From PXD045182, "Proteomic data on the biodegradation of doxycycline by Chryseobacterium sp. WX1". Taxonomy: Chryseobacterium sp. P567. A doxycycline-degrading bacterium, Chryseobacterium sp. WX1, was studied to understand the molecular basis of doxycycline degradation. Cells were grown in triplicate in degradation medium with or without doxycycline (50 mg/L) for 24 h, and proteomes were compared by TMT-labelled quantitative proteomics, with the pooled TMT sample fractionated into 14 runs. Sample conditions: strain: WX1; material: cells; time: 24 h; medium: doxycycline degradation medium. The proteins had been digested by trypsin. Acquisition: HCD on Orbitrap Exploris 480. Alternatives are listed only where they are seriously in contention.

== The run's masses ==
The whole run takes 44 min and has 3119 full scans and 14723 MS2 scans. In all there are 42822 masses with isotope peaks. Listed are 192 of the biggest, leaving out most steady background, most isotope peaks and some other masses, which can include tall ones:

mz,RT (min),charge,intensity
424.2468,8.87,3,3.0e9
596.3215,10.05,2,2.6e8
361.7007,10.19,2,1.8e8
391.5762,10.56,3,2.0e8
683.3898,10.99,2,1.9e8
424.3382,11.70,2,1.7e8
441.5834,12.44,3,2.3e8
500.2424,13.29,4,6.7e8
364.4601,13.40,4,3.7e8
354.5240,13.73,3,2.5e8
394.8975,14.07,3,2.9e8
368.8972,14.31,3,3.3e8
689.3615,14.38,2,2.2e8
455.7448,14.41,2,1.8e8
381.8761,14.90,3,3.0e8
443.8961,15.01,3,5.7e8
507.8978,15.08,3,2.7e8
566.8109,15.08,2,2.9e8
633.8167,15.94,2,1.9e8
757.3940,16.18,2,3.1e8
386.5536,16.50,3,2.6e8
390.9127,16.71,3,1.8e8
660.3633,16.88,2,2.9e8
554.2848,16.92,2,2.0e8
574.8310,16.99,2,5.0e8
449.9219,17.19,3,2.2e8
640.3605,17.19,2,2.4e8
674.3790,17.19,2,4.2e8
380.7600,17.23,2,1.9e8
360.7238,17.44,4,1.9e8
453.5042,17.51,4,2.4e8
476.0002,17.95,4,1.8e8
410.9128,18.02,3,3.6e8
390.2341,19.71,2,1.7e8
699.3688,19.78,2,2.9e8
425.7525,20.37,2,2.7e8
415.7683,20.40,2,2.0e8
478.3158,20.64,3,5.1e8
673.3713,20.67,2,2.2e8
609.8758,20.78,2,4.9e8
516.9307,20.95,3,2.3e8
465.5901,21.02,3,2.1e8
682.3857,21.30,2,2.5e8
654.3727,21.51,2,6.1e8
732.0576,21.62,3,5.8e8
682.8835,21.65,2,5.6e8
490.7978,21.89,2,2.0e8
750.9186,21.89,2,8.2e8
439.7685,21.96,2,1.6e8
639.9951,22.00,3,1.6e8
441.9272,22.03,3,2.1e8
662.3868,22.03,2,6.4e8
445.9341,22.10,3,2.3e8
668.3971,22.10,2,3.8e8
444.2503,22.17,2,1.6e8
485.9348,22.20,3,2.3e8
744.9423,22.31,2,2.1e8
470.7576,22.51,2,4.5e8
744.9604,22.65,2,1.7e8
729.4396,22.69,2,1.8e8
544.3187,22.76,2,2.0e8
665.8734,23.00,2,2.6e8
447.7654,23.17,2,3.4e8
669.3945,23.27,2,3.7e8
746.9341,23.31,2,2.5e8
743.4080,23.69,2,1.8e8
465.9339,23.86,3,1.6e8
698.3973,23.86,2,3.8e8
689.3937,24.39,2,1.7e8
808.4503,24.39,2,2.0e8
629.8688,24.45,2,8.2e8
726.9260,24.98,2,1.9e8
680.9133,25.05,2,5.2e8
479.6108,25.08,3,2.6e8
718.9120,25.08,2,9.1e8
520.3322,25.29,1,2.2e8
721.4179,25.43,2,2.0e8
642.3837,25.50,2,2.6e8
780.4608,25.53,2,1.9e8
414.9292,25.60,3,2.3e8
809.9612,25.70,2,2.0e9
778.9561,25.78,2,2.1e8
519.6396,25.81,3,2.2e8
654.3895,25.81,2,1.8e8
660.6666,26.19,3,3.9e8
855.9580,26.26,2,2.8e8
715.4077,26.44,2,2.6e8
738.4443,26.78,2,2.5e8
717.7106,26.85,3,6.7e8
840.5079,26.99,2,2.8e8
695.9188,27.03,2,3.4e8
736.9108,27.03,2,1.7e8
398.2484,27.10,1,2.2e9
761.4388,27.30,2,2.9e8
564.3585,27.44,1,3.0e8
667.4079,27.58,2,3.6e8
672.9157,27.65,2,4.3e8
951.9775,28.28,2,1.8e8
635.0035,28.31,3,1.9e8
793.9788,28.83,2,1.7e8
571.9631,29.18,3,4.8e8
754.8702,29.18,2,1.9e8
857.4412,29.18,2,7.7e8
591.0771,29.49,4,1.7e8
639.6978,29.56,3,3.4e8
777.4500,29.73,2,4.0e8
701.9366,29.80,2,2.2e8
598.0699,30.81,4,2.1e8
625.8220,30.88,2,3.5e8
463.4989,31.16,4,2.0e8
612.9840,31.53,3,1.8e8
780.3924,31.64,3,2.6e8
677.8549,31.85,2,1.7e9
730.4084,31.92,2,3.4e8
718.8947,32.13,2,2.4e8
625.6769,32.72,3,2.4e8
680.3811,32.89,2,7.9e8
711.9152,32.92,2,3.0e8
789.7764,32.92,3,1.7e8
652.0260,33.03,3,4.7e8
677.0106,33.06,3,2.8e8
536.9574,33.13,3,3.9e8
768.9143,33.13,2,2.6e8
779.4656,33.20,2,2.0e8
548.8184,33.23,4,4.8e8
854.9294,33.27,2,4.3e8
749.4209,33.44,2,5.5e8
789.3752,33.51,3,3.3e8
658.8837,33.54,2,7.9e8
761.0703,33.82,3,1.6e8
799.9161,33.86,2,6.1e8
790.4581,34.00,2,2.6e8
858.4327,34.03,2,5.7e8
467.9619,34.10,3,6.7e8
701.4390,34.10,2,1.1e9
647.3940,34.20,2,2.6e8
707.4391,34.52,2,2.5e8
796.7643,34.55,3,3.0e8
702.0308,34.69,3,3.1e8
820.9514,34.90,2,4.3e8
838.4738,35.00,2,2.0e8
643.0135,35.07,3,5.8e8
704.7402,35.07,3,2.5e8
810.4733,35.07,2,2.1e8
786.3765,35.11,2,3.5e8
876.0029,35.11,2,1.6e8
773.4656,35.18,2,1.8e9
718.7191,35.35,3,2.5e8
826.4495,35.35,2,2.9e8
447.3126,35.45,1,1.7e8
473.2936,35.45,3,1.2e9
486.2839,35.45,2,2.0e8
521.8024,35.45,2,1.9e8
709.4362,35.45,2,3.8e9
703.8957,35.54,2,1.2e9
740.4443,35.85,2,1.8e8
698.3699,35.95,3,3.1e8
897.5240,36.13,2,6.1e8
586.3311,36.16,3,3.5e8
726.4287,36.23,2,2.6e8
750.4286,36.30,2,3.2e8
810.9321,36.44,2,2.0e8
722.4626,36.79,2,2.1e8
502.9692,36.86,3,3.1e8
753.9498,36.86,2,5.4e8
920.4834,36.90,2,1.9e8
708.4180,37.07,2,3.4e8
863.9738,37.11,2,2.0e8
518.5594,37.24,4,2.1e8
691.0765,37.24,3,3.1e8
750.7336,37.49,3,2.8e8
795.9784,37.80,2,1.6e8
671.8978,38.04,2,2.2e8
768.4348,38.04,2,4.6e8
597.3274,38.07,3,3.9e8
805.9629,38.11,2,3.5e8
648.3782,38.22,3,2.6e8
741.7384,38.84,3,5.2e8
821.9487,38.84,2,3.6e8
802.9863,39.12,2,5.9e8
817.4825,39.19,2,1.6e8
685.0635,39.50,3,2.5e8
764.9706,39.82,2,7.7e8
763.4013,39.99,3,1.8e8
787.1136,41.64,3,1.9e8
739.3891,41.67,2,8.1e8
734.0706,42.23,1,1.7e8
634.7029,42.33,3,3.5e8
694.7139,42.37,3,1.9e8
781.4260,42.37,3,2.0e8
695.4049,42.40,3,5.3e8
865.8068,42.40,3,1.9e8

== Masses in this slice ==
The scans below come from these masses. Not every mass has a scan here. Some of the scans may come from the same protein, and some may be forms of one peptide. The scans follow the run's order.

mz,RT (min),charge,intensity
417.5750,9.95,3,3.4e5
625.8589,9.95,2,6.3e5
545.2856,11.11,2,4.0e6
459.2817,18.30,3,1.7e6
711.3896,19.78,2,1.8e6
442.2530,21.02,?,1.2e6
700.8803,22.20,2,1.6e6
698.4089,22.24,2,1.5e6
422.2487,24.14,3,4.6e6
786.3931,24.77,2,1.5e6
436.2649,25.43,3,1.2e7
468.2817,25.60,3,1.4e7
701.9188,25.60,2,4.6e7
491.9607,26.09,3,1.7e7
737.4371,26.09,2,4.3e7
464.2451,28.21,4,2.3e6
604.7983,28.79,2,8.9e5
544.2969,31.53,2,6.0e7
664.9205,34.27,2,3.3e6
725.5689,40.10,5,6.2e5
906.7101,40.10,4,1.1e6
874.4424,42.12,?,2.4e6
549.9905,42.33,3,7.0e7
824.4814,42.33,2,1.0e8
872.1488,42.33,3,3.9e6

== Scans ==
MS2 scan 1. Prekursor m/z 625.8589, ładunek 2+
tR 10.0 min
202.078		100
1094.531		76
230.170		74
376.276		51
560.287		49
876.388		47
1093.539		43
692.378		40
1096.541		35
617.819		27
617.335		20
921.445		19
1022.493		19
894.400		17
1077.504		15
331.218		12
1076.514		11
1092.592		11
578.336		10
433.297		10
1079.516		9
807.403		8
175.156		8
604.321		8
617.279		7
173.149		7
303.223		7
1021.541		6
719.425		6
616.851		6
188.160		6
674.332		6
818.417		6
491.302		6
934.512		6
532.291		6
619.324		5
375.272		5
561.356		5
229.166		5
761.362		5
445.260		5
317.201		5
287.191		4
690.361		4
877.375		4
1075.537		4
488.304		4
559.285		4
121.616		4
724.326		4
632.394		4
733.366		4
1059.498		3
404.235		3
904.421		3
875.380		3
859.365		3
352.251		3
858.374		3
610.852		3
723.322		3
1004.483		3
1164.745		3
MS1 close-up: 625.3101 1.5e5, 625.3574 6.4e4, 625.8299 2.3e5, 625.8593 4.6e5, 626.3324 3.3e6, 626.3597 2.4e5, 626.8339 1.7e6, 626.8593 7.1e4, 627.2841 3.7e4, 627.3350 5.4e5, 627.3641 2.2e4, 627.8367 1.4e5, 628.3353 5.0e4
Peptide: [TMT6plex]-SSQSAQGK[TMT6plex] (prob. 99%)
Source protein: Uncharacterized protein (EU348_03895, A0A411DJ26, Chryseobacterium indologenes)
Peak annotations:
230.170 → cleaved tag
317.201 → b1+
376.276 → y1+
404.235 → b2+
433.297 → y2+
532.291 → b3+
561.356 → y3+
616.851 → prec-H2O++
619.324 → b4+
632.394 → y4+
690.361 → b5+
719.425 → y5+
818.417 → b6+
934.512 → y7+

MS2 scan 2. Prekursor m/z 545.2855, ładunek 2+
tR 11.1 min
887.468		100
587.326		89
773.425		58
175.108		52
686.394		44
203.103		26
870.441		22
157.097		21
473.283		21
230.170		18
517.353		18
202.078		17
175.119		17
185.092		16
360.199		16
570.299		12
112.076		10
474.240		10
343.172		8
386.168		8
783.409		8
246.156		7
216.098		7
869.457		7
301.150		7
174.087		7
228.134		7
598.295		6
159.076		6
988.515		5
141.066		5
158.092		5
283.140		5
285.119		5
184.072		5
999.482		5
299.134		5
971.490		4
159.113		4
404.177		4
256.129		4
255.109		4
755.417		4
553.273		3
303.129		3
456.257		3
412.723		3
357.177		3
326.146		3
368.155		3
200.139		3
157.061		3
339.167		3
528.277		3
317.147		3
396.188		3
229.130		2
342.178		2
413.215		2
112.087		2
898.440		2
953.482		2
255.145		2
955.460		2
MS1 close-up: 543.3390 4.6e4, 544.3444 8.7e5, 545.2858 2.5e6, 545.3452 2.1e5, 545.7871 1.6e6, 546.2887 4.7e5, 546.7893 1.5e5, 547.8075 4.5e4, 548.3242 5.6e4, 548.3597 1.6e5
Peptide: TTNSVNLNAR (prob. 99%)
Source protein: TonB-dependent receptor (EU348_13165, A0A411DP26, Chryseobacterium indologenes)
Peak annotations:
112.087 → immonium R-NH3
158.092 → y1-NH3+
175.108 → a2+
175.119 → y1+
185.092 → b2-H2O+
200.139 → NL-CO internal
203.103 → b2+
216.098 → TN internal
228.134 → NL internal
229.130 → y2-NH3+
246.156 → y2+
283.140 → NSV-H2O internal
285.119 → TNS-H2O internal
299.134 → b3-H2O+
301.150 → NSV internal
303.129 → TNS internal
317.147 → b3+
342.178 → NLN internal
343.172 → y3-NH3+
360.199 → y3+
386.168 → b4-H2O+
404.177 → b4+
413.215 → NLNA internal
456.257 → y4-NH3+
473.283 → y4+
570.299 → y5-NH3+
587.326 → y5+
686.394 → y6+
755.417 → y7-H2O+
773.425 → y7+
869.457 → y8-H2O+
870.441 → y8-NH3+
887.468 → y8+
971.490 → y9-NH3+
988.515 → y9+

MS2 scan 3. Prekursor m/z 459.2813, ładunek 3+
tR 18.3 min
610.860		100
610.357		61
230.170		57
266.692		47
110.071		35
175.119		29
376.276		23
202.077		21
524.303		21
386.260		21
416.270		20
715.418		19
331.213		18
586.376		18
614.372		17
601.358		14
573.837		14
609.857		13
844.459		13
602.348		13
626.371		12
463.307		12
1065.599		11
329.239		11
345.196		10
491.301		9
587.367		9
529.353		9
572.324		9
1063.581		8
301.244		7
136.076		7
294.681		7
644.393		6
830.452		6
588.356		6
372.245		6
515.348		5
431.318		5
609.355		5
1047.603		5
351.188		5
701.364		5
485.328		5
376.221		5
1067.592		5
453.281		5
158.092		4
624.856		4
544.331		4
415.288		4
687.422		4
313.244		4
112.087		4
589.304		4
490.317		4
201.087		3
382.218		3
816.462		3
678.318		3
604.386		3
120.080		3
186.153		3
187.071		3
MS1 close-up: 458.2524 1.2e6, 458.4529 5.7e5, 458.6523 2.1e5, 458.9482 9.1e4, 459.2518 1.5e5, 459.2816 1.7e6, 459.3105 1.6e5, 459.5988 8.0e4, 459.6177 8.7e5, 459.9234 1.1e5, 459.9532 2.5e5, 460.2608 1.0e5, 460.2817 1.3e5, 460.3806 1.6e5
Peptide: no confident match

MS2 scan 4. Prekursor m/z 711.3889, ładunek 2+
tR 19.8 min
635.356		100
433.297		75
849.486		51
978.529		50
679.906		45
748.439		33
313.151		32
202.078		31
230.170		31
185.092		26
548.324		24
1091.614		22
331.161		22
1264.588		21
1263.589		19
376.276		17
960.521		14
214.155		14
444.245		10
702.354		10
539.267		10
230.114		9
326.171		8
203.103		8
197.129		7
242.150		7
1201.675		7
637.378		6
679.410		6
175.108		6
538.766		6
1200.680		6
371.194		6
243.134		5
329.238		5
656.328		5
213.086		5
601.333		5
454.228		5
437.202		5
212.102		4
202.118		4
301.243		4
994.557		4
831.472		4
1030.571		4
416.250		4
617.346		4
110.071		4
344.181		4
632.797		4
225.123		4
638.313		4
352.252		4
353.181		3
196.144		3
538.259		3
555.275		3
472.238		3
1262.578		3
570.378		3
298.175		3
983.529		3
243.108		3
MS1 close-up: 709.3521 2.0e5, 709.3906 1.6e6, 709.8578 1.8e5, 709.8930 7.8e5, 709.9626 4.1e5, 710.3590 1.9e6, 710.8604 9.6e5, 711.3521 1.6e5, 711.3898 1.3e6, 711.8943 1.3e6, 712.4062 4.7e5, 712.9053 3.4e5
Peptide: TTQIETISDGK[TMT6plex] (prob. 99%)
Source protein: Uncharacterized protein (EU348_03895, A0A411DJ26, Chryseobacterium indologenes)
Peak annotations:
175.108 → a2+
185.092 → b2-H2O+
202.118 → TQ-CO internal
203.103 → b2+
212.102 → TQ-H2O internal
214.155 → QI-CO internal
225.123 → IE-H2O internal
230.114 → TQ internal
230.170 → cleaved tag
242.150 → QI internal
243.134 → IE internal
313.151 → b3-H2O+
326.171 → IET-H2O internal
331.161 → b3+
344.181 → IET internal
353.181 → QIE-H2O internal
371.194 → QIE internal
376.276 → y1+
416.250 → a4+
433.297 → y2+
444.245 → b4+
472.238 → TQIE internal
548.324 → y3+
555.275 → b5-H2O+
601.333 → y9-H2O++
617.346 → y4-H2O+
635.356 → y4+
656.328 → b6-H2O+
748.439 → y5+
831.472 → y6-H2O+
849.486 → y6+
960.521 → y7-H2O+
978.529 → y7+
1091.614 → y8+

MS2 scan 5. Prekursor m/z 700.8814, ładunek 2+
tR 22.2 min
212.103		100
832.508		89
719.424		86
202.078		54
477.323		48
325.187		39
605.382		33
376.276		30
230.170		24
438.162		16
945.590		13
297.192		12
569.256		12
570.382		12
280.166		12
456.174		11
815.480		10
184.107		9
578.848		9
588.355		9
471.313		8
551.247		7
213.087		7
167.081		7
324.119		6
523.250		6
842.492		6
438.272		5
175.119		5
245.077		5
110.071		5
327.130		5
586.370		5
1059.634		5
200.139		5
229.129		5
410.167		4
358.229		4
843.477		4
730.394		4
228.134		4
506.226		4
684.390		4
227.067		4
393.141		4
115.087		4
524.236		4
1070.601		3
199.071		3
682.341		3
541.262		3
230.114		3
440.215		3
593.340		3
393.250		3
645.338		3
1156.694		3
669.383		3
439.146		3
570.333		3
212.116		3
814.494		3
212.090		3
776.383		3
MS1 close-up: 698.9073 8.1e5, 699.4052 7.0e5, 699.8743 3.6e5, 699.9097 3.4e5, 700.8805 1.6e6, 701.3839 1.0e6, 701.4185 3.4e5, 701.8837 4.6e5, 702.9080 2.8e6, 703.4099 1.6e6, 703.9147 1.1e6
Peptide: EDPNILNQTK[TMT6plex] (prob. 99%)
Source protein: TonB-dependent receptor (EU348_13165, A0A411DP26, Chryseobacterium indologenes)
Peak annotations:
184.107 → PN-CO internal
200.139 → NI-CO internal
212.103 → PN internal
213.087 → DP internal
227.067 → b2-H2O+
228.134 → NI internal
230.114 → QT internal
230.170 → cleaved tag
245.077 → b2+
324.119 → b3-H2O+
325.187 → PNI internal
327.130 → DPN internal
376.276 → y1+
438.162 → b4-H2O+
438.272 → PNIL internal
439.146 → b4-NH3+
440.215 → DPNI internal
456.174 → b4+
477.323 → y2+
541.262 → a5+
551.247 → b5-H2O+
569.256 → b5+
570.333 → y8-NH3++
578.848 → y8++
588.355 → y3-NH3+
605.382 → y3+
682.341 → b6+
719.424 → y4+
814.494 → y5-H2O+
815.480 → y5-NH3+
832.508 → y5+
945.590 → y6+
1059.634 → y7+
1156.694 → y8+

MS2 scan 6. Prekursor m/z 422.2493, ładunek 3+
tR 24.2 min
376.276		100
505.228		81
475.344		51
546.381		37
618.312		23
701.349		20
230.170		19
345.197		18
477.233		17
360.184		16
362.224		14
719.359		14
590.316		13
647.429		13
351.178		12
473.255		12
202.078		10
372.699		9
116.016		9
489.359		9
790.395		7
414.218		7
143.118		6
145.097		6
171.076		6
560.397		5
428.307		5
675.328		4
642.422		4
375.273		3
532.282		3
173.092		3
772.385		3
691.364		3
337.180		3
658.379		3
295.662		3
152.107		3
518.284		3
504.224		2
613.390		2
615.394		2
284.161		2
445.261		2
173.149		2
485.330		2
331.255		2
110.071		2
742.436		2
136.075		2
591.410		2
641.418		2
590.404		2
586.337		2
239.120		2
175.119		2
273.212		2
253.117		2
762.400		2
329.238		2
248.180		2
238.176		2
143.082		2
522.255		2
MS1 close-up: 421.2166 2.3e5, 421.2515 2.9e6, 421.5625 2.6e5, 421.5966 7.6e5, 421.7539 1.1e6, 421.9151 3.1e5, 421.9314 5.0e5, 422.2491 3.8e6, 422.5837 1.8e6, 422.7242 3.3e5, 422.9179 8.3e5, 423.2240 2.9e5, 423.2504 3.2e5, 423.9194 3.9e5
Peptide: [TMT6plex]-DC[Carbamidomethyl]LTAVK[TMT6plex] (prob. 99%)
Source protein: Taurine catabolism dioxygenase TauD (EU348_10555, A0A411DMK7, Chryseobacterium indologenes)
Peak annotations:
145.097 → TA-CO internal
173.092 → TA internal
230.170 → cleaved tag
238.176 → y2++
345.197 → b1+
376.276 → y1+
475.344 → y2+
477.233 → a2+
505.228 → b2+
546.381 → y3+
590.316 → a3+
618.312 → b3+
647.429 → y4+
691.364 → a4+
701.349 → b4-H2O+
719.359 → b4+
762.400 → a5+
772.385 → b5-H2O+
790.395 → b5+

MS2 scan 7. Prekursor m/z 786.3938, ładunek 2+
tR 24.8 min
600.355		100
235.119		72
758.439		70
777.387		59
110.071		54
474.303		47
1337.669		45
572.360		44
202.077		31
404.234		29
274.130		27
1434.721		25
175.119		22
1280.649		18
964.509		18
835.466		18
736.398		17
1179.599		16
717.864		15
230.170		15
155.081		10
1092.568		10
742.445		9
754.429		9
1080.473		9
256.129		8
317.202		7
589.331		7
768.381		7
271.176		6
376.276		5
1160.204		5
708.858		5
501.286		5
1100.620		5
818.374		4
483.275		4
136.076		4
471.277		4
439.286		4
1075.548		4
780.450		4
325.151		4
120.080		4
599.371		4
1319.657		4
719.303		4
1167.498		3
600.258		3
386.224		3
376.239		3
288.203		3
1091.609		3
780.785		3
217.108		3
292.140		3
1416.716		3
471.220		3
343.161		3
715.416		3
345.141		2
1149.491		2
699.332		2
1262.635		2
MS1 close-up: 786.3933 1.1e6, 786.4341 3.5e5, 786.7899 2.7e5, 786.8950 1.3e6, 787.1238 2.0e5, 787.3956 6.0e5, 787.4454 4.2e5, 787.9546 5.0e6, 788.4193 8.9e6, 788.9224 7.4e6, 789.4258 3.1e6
Peptide: HPGTSQEVFDSVIR (prob. 99%)
Source protein: 3-hydroxyacyl-CoA dehydrogenase (EU348_03945, A0A411DJ02, Chryseobacterium indologenes)
Peak annotations:
110.071 → immonium H
120.080 → immonium F
155.081 → PG internal
175.119 → y1+
217.108 → b2-H2O+
235.119 → b2+
256.129 → PGT internal
271.176 → y2-NH3+
274.130 → b3-H2O+
288.203 → y2+
292.140 → b3+
343.161 → PGTS internal
345.141 → SQE internal
471.220 → PGTSQ internal
474.303 → y4+
589.331 → y5+
600.258 → PGTSQE internal
699.332 → b13++
708.858 → y13-H2O++
717.864 → y13++
719.303 → b7-H2O+
736.398 → y6+
777.387 → prec-H2O++
818.374 → b8-H2O+
835.466 → y7+
964.509 → y8+
1075.548 → y9-NH3+
1080.473 → b10-H2O+
1092.568 → y9+
1167.498 → b11-H2O+
1179.599 → y10+
1262.635 → y11-H2O+
1280.649 → y11+
1319.657 → y12-H2O+
1337.669 → y12+
1416.716 → y13-H2O+
1434.721 → y13+

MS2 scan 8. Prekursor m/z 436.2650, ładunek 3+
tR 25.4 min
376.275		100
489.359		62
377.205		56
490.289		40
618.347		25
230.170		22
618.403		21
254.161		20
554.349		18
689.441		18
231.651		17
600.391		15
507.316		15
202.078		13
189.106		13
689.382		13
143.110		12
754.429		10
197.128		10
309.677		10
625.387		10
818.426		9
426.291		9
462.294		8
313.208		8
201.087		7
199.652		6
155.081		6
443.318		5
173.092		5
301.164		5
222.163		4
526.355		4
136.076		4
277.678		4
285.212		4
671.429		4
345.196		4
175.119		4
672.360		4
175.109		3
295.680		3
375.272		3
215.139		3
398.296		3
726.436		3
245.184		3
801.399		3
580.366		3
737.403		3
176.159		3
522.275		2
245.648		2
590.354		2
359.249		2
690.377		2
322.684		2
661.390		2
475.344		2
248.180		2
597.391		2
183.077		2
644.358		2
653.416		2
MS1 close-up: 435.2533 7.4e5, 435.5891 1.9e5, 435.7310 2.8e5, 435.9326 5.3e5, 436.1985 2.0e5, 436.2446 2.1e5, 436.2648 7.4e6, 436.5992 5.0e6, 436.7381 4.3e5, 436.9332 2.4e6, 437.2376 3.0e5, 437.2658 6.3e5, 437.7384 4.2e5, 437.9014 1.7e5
Peptide: [TMT6plex]-M[Oxidation]IQAEIK[TMT6plex] (prob. 50%) or [TMT6plex]-M[Oxidation]LQAEIK[TMT6plex] (prob. 50%)
I/L variants: identical fragment masses.
Source protein: Peptidase (QX233_20480, A0AAJ1VPC7, Chryseobacterium gambrini)
Peak annotations (best match):
173.092 → AE-CO internal
183.077 → AE-H2O internal
201.087 → AE internal
230.170 → cleaved tag
245.184 → y2++
359.249 → y1-NH3+
376.275 → y1+
377.205 → b1+
426.291 → b2-CH4SO+
462.294 → a2+
489.359 → y2+
490.289 → b2+
554.349 → b3-CH4SO+
590.354 → a3+
600.391 → y3-H2O+
618.347 → b3+
618.403 → y3+
625.387 → b4-CH4SO+
661.390 → a4+
671.429 → y4-H2O+
672.360 → b4-NH3+
689.382 → b4+
689.441 → y4+
754.429 → b5-CH4SO+
801.399 → b5-NH3+
818.426 → b5+

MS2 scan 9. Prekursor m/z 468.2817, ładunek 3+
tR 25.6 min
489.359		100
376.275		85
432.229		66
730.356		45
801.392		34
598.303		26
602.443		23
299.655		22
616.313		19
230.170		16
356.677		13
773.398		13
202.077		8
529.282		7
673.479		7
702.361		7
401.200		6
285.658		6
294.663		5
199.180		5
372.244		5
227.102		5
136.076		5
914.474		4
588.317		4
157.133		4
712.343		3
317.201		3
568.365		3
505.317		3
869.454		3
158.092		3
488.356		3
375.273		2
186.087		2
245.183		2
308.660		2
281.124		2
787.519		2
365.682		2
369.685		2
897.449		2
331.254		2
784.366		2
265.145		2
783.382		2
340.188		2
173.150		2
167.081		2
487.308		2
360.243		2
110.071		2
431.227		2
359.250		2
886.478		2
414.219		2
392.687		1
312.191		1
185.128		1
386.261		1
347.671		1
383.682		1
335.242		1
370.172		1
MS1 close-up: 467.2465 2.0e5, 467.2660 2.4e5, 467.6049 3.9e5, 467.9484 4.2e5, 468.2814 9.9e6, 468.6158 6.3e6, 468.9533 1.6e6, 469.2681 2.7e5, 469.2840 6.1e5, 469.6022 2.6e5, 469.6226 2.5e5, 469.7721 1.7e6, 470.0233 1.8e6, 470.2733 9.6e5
Peptide: [TMT6plex]-SDPSNALIK[TMT6plex] (prob. 99%)
Source protein: Uncharacterized protein (EG352_20525, A0A1Z3VX22, Chryseobacterium indologenes)
Peak annotations:
157.133 → AL-CO internal
158.092 → NA-CO internal
185.128 → AL internal
186.087 → NA internal
230.170 → cleaved tag
245.183 → y2++
317.201 → b1+
359.250 → y1-NH3+
370.172 → PSNA internal
376.275 → y1+
414.219 → b2-H2O+
432.229 → b2+
489.359 → y2+
529.282 → b3+
588.317 → a4+
598.303 → b4-H2O+
602.443 → y3+
616.313 → b4+
673.479 → y4+
702.361 → a5+
712.343 → b5-H2O+
730.356 → b5+
773.398 → a6+
783.382 → b6-H2O+
784.366 → b6-NH3+
787.519 → y5+
801.392 → b6+
886.478 → a7+
897.449 → b7-NH3+
914.474 → b7+

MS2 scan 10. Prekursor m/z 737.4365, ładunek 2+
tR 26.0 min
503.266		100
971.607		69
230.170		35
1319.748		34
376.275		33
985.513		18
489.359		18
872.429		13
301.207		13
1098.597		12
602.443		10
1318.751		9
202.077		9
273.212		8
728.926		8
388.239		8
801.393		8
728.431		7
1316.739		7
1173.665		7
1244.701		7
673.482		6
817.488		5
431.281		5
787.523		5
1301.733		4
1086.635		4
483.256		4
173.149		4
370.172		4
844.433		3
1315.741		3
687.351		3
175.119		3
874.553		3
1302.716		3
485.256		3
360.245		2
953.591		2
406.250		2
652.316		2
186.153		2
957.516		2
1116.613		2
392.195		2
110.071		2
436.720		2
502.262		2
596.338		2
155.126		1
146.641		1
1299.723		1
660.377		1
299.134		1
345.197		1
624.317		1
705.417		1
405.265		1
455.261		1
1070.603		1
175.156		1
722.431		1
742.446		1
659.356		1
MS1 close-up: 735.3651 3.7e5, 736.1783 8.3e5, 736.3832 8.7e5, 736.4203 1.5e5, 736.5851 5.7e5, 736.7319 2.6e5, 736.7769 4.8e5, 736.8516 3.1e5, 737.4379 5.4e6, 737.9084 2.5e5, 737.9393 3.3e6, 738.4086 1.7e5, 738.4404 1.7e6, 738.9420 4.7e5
Compared with scan 9, the neutral mass is about 71.04 Da heavier. Shared peaks include that scan's y1+, y2+, y3+, y4+ and y5+. Moved by the same mass: scan 9's b1+ to 388.239 (b2+ here), b2+ to 503.266 (b3+ here), b4+ to 687.351 (b5+ here), b5+ to 801.393 (b6+ here), b6+ to 872.429 (b7+ here).
Peptide: [TMT6plex]-ASDPSNALIK[TMT6plex] (prob. 99%)
Source protein: Uncharacterized protein (EG352_20525, A0A1Z3VX22, Chryseobacterium indologenes)
Peak annotations:
230.170 → cleaved tag
273.212 → a1+
299.134 → PSN internal
301.207 → b1+
360.245 → a2+
370.172 → PSNA internal
376.275 → y1+
388.239 → b2+
483.256 → PSNAL internal
485.256 → b3-H2O+
489.359 → y2+
503.266 → b3+
596.338 → PSNALI internal
602.443 → y3+
659.356 → a5+
673.482 → y4+
687.351 → b5+
728.431 → prec-H2O++
728.926 → prec-NH3++
787.523 → y5+
801.393 → b6+
844.433 → a7+
872.429 → b7+
874.553 → y6+
953.591 → y7-H2O+
957.516 → a8+
971.607 → y7+
985.513 → b8+
1070.603 → a9+
1086.635 → y8+
1098.597 → b9+
1173.665 → y9+

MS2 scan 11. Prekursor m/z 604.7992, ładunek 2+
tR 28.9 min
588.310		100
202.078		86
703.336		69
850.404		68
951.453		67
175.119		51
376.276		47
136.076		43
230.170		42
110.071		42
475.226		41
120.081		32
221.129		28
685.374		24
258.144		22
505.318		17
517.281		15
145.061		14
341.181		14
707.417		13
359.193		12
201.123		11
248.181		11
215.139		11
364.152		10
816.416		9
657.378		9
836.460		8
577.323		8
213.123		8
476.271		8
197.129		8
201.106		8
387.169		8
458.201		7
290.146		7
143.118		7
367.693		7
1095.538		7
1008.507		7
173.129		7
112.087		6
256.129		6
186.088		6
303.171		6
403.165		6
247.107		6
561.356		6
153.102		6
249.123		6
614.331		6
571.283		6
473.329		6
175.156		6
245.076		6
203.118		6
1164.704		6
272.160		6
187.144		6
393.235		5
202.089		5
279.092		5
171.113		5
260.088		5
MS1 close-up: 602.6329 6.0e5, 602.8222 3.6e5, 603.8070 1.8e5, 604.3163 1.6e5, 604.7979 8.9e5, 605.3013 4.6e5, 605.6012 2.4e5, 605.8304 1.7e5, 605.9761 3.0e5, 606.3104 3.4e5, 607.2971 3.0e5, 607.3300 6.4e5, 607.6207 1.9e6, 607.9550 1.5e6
Peptide: SGLTFDLGQDR (prob. 99%)
Source protein: TonB-dependent receptor (EU348_13165, A0A411DP26, Chryseobacterium indologenes)
Peak annotations:
112.087 → immonium R-NH3
120.081 → immonium F
143.118 → GL-CO internal
145.061 → b2+
171.113 → GL internal
175.119 → y1+
186.088 → GQ internal
187.144 → LT-CO internal
197.129 → LT-H2O internal
215.139 → LT internal
221.129 → TF-CO internal
249.123 → TF internal
258.144 → b3+
272.160 → GLT internal
290.146 → y2+
341.181 → b4-H2O+
359.193 → b4+
364.152 → TFD internal
458.201 → y4-NH3+
475.226 → y4+
571.283 → y5-NH3+
588.310 → y5+
703.336 → y6+
850.404 → y7+
951.453 → y8+

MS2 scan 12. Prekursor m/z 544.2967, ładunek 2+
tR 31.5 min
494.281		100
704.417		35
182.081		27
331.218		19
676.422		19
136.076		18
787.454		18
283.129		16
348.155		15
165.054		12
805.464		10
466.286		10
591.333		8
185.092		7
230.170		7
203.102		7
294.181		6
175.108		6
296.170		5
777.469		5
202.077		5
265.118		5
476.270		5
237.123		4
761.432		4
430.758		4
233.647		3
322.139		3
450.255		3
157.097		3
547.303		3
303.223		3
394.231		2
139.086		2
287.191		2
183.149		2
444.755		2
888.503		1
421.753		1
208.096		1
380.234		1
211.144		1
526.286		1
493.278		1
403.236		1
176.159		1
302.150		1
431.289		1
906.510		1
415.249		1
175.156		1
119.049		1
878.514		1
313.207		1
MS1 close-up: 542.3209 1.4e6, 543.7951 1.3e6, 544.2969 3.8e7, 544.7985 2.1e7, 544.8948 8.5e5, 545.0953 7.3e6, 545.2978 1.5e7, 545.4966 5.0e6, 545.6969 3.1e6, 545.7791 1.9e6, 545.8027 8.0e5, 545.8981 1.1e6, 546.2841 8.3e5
Peptide: [TMT6plex]-TYPLTTY (prob. 99%)
Source protein: Uncharacterized protein (EU348_03895, A0A411DJ26, Chryseobacterium indologenes)
Peak annotations:
136.076 → immonium Y
175.108 → TT-CO internal
182.081 → y1+
183.149 → PL-CO internal
185.092 → TT-H2O internal
203.102 → TT internal
211.144 → PL internal
230.170 → cleaved tag
265.118 → y2-H2O+
283.129 → y2+
303.223 → a1+
331.218 → b1+
466.286 → a2+
476.270 → b2-H2O+
494.281 → b2+
591.333 → b3+
676.422 → a4+
704.417 → b4+
777.469 → a5+
787.454 → b5-H2O+
805.464 → b5+
878.514 → a6+
888.503 → b6-H2O+
906.510 → b6+

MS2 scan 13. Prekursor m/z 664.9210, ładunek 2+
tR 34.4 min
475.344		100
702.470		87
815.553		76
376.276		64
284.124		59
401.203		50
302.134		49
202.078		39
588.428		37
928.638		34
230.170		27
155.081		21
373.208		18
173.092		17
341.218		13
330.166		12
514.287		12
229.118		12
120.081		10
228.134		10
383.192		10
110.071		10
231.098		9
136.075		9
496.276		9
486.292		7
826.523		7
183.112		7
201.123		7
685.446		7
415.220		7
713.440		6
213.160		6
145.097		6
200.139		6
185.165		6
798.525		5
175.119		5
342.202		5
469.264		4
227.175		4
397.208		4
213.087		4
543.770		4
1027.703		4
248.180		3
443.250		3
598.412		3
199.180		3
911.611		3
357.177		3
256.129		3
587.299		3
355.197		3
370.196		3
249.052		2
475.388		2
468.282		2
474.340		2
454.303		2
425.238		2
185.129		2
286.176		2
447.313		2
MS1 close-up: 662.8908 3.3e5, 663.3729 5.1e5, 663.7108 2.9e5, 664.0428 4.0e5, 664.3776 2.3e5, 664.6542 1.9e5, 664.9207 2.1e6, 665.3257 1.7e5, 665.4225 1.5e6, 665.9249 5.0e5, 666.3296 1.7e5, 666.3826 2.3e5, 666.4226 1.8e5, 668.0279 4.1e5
Peptide: ATEVIINIVK[TMT6plex] (prob. 99%)
Source protein: Peptidase T (pepT, A0A411DRV4, Chryseobacterium indologenes)
Peak annotations:
145.097 → a2+
155.081 → b2-H2O+
173.092 → b2+
185.165 → VI-CO internal
199.180 → II-CO internal
200.139 → IN-CO internal
201.123 → EV-CO internal
213.087 → TE-H2O internal
213.160 → VI internal
227.175 → II internal
228.134 → IN internal
229.118 → EV internal
230.170 → cleaved tag
231.098 → TE internal
284.124 → b3-H2O+
302.134 → b3+
330.166 → TEV internal
341.218 → IIN internal
342.202 → EVI internal
373.208 → a4+
376.276 → y1+
383.192 → b4-H2O+
401.203 → b4+
443.250 → TEVI internal
454.303 → IINI internal
475.344 → y2+
486.292 → a5+
496.276 → b5-H2O+
514.287 → b5+
588.428 → y3+
685.446 → y4-NH3+
702.470 → y4+
798.525 → y5-NH3+
815.553 → y5+
911.611 → y6-NH3+
928.638 → y6+
1027.703 → y7+

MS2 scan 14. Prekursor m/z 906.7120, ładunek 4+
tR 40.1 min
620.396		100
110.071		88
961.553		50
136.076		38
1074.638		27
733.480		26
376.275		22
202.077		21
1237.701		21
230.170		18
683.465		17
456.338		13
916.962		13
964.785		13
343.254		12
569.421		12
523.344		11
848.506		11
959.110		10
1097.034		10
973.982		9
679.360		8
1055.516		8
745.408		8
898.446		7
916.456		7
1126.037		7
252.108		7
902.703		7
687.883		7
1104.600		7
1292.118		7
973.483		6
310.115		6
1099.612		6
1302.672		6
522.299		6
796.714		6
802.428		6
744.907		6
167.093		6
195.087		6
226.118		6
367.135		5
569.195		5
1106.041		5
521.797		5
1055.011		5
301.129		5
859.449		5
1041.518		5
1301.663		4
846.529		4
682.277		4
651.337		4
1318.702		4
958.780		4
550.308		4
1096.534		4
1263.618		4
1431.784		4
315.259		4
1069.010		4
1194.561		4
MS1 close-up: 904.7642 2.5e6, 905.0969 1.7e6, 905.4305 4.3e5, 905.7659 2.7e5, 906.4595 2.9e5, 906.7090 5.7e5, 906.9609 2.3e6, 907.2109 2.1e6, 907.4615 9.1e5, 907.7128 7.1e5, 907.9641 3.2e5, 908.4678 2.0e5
Peptide: [TMT6plex]-LLLNYDIYHNNNDNYTLSDGHGDLPFK[TMT6plex] (prob. 99%)
Source protein: TonB-dependent receptor (EU348_13165, A0A411DP26, Chryseobacterium indologenes)
Peak annotations:
110.071 → immonium H
136.076 → immonium Y
167.093 → GH-CO internal
195.087 → GH internal
230.170 → cleaved tag
252.108 → HN internal
301.129 → YH internal
310.115 → DGH internal
315.259 → a1+
343.254 → b1+
367.135 → DGHG internal
376.275 → y1+
456.338 → b2+
521.797 → y7++
522.299 → y7++ isotope
523.344 → y2+
550.308 → y8++
569.421 → b3+
620.396 → y3+
651.337 → y10++
683.465 → b4+
687.883 → b9++
733.480 → y4+
744.907 → b10++
745.408 → b10++ isotope
846.529 → b5+
848.506 → y5+
916.456 → b13++
916.962 → b13++ isotope
961.553 → b6+
973.483 → b14++
973.982 → b14++ isotope
1055.011 → b15++
1055.516 → b15++ isotope
1074.638 → b7+
1096.534 → b16-H2O++
1097.034 → b16-NH3++
1099.612 → y8+
1237.701 → b8+
1301.663 → y10+
1302.672 → y10+ isotope

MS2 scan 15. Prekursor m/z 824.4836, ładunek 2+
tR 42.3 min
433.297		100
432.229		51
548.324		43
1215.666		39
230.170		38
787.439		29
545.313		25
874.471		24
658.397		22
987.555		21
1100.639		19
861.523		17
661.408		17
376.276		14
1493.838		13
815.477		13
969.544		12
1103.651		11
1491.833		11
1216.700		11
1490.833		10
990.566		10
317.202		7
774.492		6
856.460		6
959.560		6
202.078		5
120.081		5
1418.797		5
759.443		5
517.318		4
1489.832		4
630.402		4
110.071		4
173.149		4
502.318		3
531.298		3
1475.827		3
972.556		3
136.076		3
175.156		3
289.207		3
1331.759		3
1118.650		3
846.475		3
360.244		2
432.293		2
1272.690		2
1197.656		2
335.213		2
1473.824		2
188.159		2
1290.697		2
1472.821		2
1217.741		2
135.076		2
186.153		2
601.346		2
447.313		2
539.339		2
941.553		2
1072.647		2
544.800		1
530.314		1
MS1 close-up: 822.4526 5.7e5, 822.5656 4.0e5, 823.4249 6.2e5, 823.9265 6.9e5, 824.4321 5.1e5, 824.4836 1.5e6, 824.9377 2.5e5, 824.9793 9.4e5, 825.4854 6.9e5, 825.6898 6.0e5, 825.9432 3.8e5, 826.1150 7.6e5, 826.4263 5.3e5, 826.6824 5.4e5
Peptide: [TMT6plex]-SDILESLLN[Deamidated]GK[TMT6plex] (prob. 99%)
Source protein: Uncharacterized protein (EG352_20525, A0A1Z3VX22, Chryseobacterium indologenes)
Peak annotations:
230.170 → cleaved tag
289.207 → a1+
317.202 → b1+
376.276 → y1+
432.229 → b2+
433.297 → y2+
517.318 → a3+
530.314 → y3-H2O+
531.298 → y3-NH3+
545.313 → b3+
548.324 → y3+
630.402 → a4+
658.397 → b4+
661.408 → y4+
759.443 → a5+
774.492 → y5+
787.439 → b5+
815.477 → prec-H2O++
846.475 → a6+
856.460 → b6-H2O+
861.523 → y6+
874.471 → b6+
959.560 → a7+
969.544 → b7-H2O+
972.556 → y7-H2O+
987.555 → b7+
990.566 → y7+
1072.647 → a8+
1100.639 → b8+
1103.651 → y8+
1197.656 → b9-H2O+
1215.666 → b9+
1272.690 → b10+
1331.759 → y10+

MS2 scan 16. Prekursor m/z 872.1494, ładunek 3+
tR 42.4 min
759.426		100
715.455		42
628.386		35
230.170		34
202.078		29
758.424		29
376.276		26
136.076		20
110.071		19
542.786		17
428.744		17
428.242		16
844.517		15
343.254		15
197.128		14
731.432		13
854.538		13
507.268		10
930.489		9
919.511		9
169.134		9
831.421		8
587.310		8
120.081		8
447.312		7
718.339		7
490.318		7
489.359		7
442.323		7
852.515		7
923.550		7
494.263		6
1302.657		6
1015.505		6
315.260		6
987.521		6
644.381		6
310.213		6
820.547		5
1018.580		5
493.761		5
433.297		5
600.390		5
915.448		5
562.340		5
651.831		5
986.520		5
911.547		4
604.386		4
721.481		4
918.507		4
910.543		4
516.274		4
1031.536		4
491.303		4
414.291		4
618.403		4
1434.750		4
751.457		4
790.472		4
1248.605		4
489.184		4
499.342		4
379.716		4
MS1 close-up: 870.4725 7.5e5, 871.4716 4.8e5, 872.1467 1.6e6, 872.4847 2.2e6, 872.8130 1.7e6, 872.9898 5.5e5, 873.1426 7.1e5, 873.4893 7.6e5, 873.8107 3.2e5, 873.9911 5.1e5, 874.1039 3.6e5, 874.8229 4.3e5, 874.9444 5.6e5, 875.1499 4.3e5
Peptide: [TMT6plex]-AGC[Carbamidomethyl]AEIVTAAEYLIAHPEIK[TMT6plex] (prob. 99%)
Source protein: Peptidase T (pepT, A0A411DRV4, Chryseobacterium indologenes)
Peak annotations:
110.071 → immonium H
136.076 → immonium Y
230.170 → cleaved tag
376.276 → y1+
489.359 → y2+
600.390 → y3-H2O+
618.403 → y3+
715.455 → y4+
718.339 → b5+
831.421 → b6+
852.515 → y5+
923.550 → y6+
930.489 → b7+
1031.536 → b8+
1302.657 → b11+

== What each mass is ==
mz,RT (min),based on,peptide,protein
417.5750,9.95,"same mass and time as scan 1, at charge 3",[TMT6plex]-SSQSAQGK[TMT6plex],Uncharacterized protein (A0A411DJ26)
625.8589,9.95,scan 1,[TMT6plex]-SSQSAQGK[TMT6plex],Uncharacterized protein (A0A411DJ26)
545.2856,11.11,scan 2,TTNSVNLNAR,TonB-dependent receptor (A0A411DP26)
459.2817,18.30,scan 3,not assigned,-
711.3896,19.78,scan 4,TTQIETISDGK[TMT6plex],Uncharacterized protein (A0A411DJ26)
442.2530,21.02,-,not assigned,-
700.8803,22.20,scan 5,EDPNILNQTK[TMT6plex],TonB-dependent receptor (A0A411DP26)
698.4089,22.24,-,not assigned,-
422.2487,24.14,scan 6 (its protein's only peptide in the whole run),[TMT6plex]-DC[Carbamidomethyl]LTAVK[TMT6plex],Taurine catabolism dioxygenase TauD (A0A411DMK7) (rests on one peptide)
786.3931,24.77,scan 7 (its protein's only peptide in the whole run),HPGTSQEVFDSVIR,3-hydroxyacyl-CoA dehydrogenase (A0A411DJ02) (rests on one peptide)
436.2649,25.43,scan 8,[TMT6plex]-M[Oxidation]IQAEIK[TMT6plex] (I or L uncertain),Peptidase (A0AAJ1VPC7)
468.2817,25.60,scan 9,[TMT6plex]-SDPSNALIK[TMT6plex],Uncharacterized protein (A0A1Z3VX22)
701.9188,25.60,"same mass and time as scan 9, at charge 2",[TMT6plex]-SDPSNALIK[TMT6plex],Uncharacterized protein (A0A1Z3VX22)
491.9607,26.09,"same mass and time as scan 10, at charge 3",[TMT6plex]-ASDPSNALIK[TMT6plex],Uncharacterized protein (A0A1Z3VX22)
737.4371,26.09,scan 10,[TMT6plex]-ASDPSNALIK[TMT6plex],Uncharacterized protein (A0A1Z3VX22)
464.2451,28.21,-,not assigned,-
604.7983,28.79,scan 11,SGLTFDLGQDR,TonB-dependent receptor (A0A411DP26)
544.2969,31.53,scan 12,[TMT6plex]-TYPLTTY,Uncharacterized protein (A0A411DJ26)
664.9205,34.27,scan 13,ATEVIINIVK[TMT6plex],pepT
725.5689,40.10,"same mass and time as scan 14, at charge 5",[TMT6plex]-LLLNYDIYHNNNDNYTLSDGHGDLPFK[TMT6plex],TonB-dependent receptor (A0A411DP26)
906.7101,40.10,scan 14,[TMT6plex]-LLLNYDIYHNNNDNYTLSDGHGDLPFK[TMT6plex],TonB-dependent receptor (A0A411DP26)
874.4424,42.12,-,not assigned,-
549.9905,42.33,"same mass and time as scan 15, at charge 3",[TMT6plex]-SDILESLLN[Deamidated]GK[TMT6plex],Uncharacterized protein (A0A1Z3VX22)
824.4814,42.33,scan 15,[TMT6plex]-SDILESLLN[Deamidated]GK[TMT6plex],Uncharacterized protein (A0A1Z3VX22)
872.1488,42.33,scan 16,[TMT6plex]-AGC[Carbamidomethyl]AEIVTAAEYLIAHPEIK[TMT6plex],pepT

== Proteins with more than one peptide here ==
- Scans 1, 4 and 12: 3 peptides of Uncharacterized protein (EU348_03895, A0A411DJ26, Chryseobacterium indologenes). These scans cover residues 72-78, 126-133 and 319-329 of its 349 residues.
- Scans 2, 5, 11 and 14: 4 peptides of TonB-dependent receptor (EU348_13165, A0A411DP26, Chryseobacterium indologenes). These scans cover residues 171-180, 222-259 and 720-729 of its 741 residues.
- Scans 9, 10 and 15: 3 peptides of Uncharacterized protein (EG352_20525, A0A1Z3VX22, Chryseobacterium indologenes). These scans cover residues 38-47 and 56-66 of its 137 residues.
- Scans 13 and 16: 2 peptides of Peptidase T (pepT, A0A411DRV4, Chryseobacterium indologenes). These scans cover residues 155-174 and 405-414 of its 415 residues.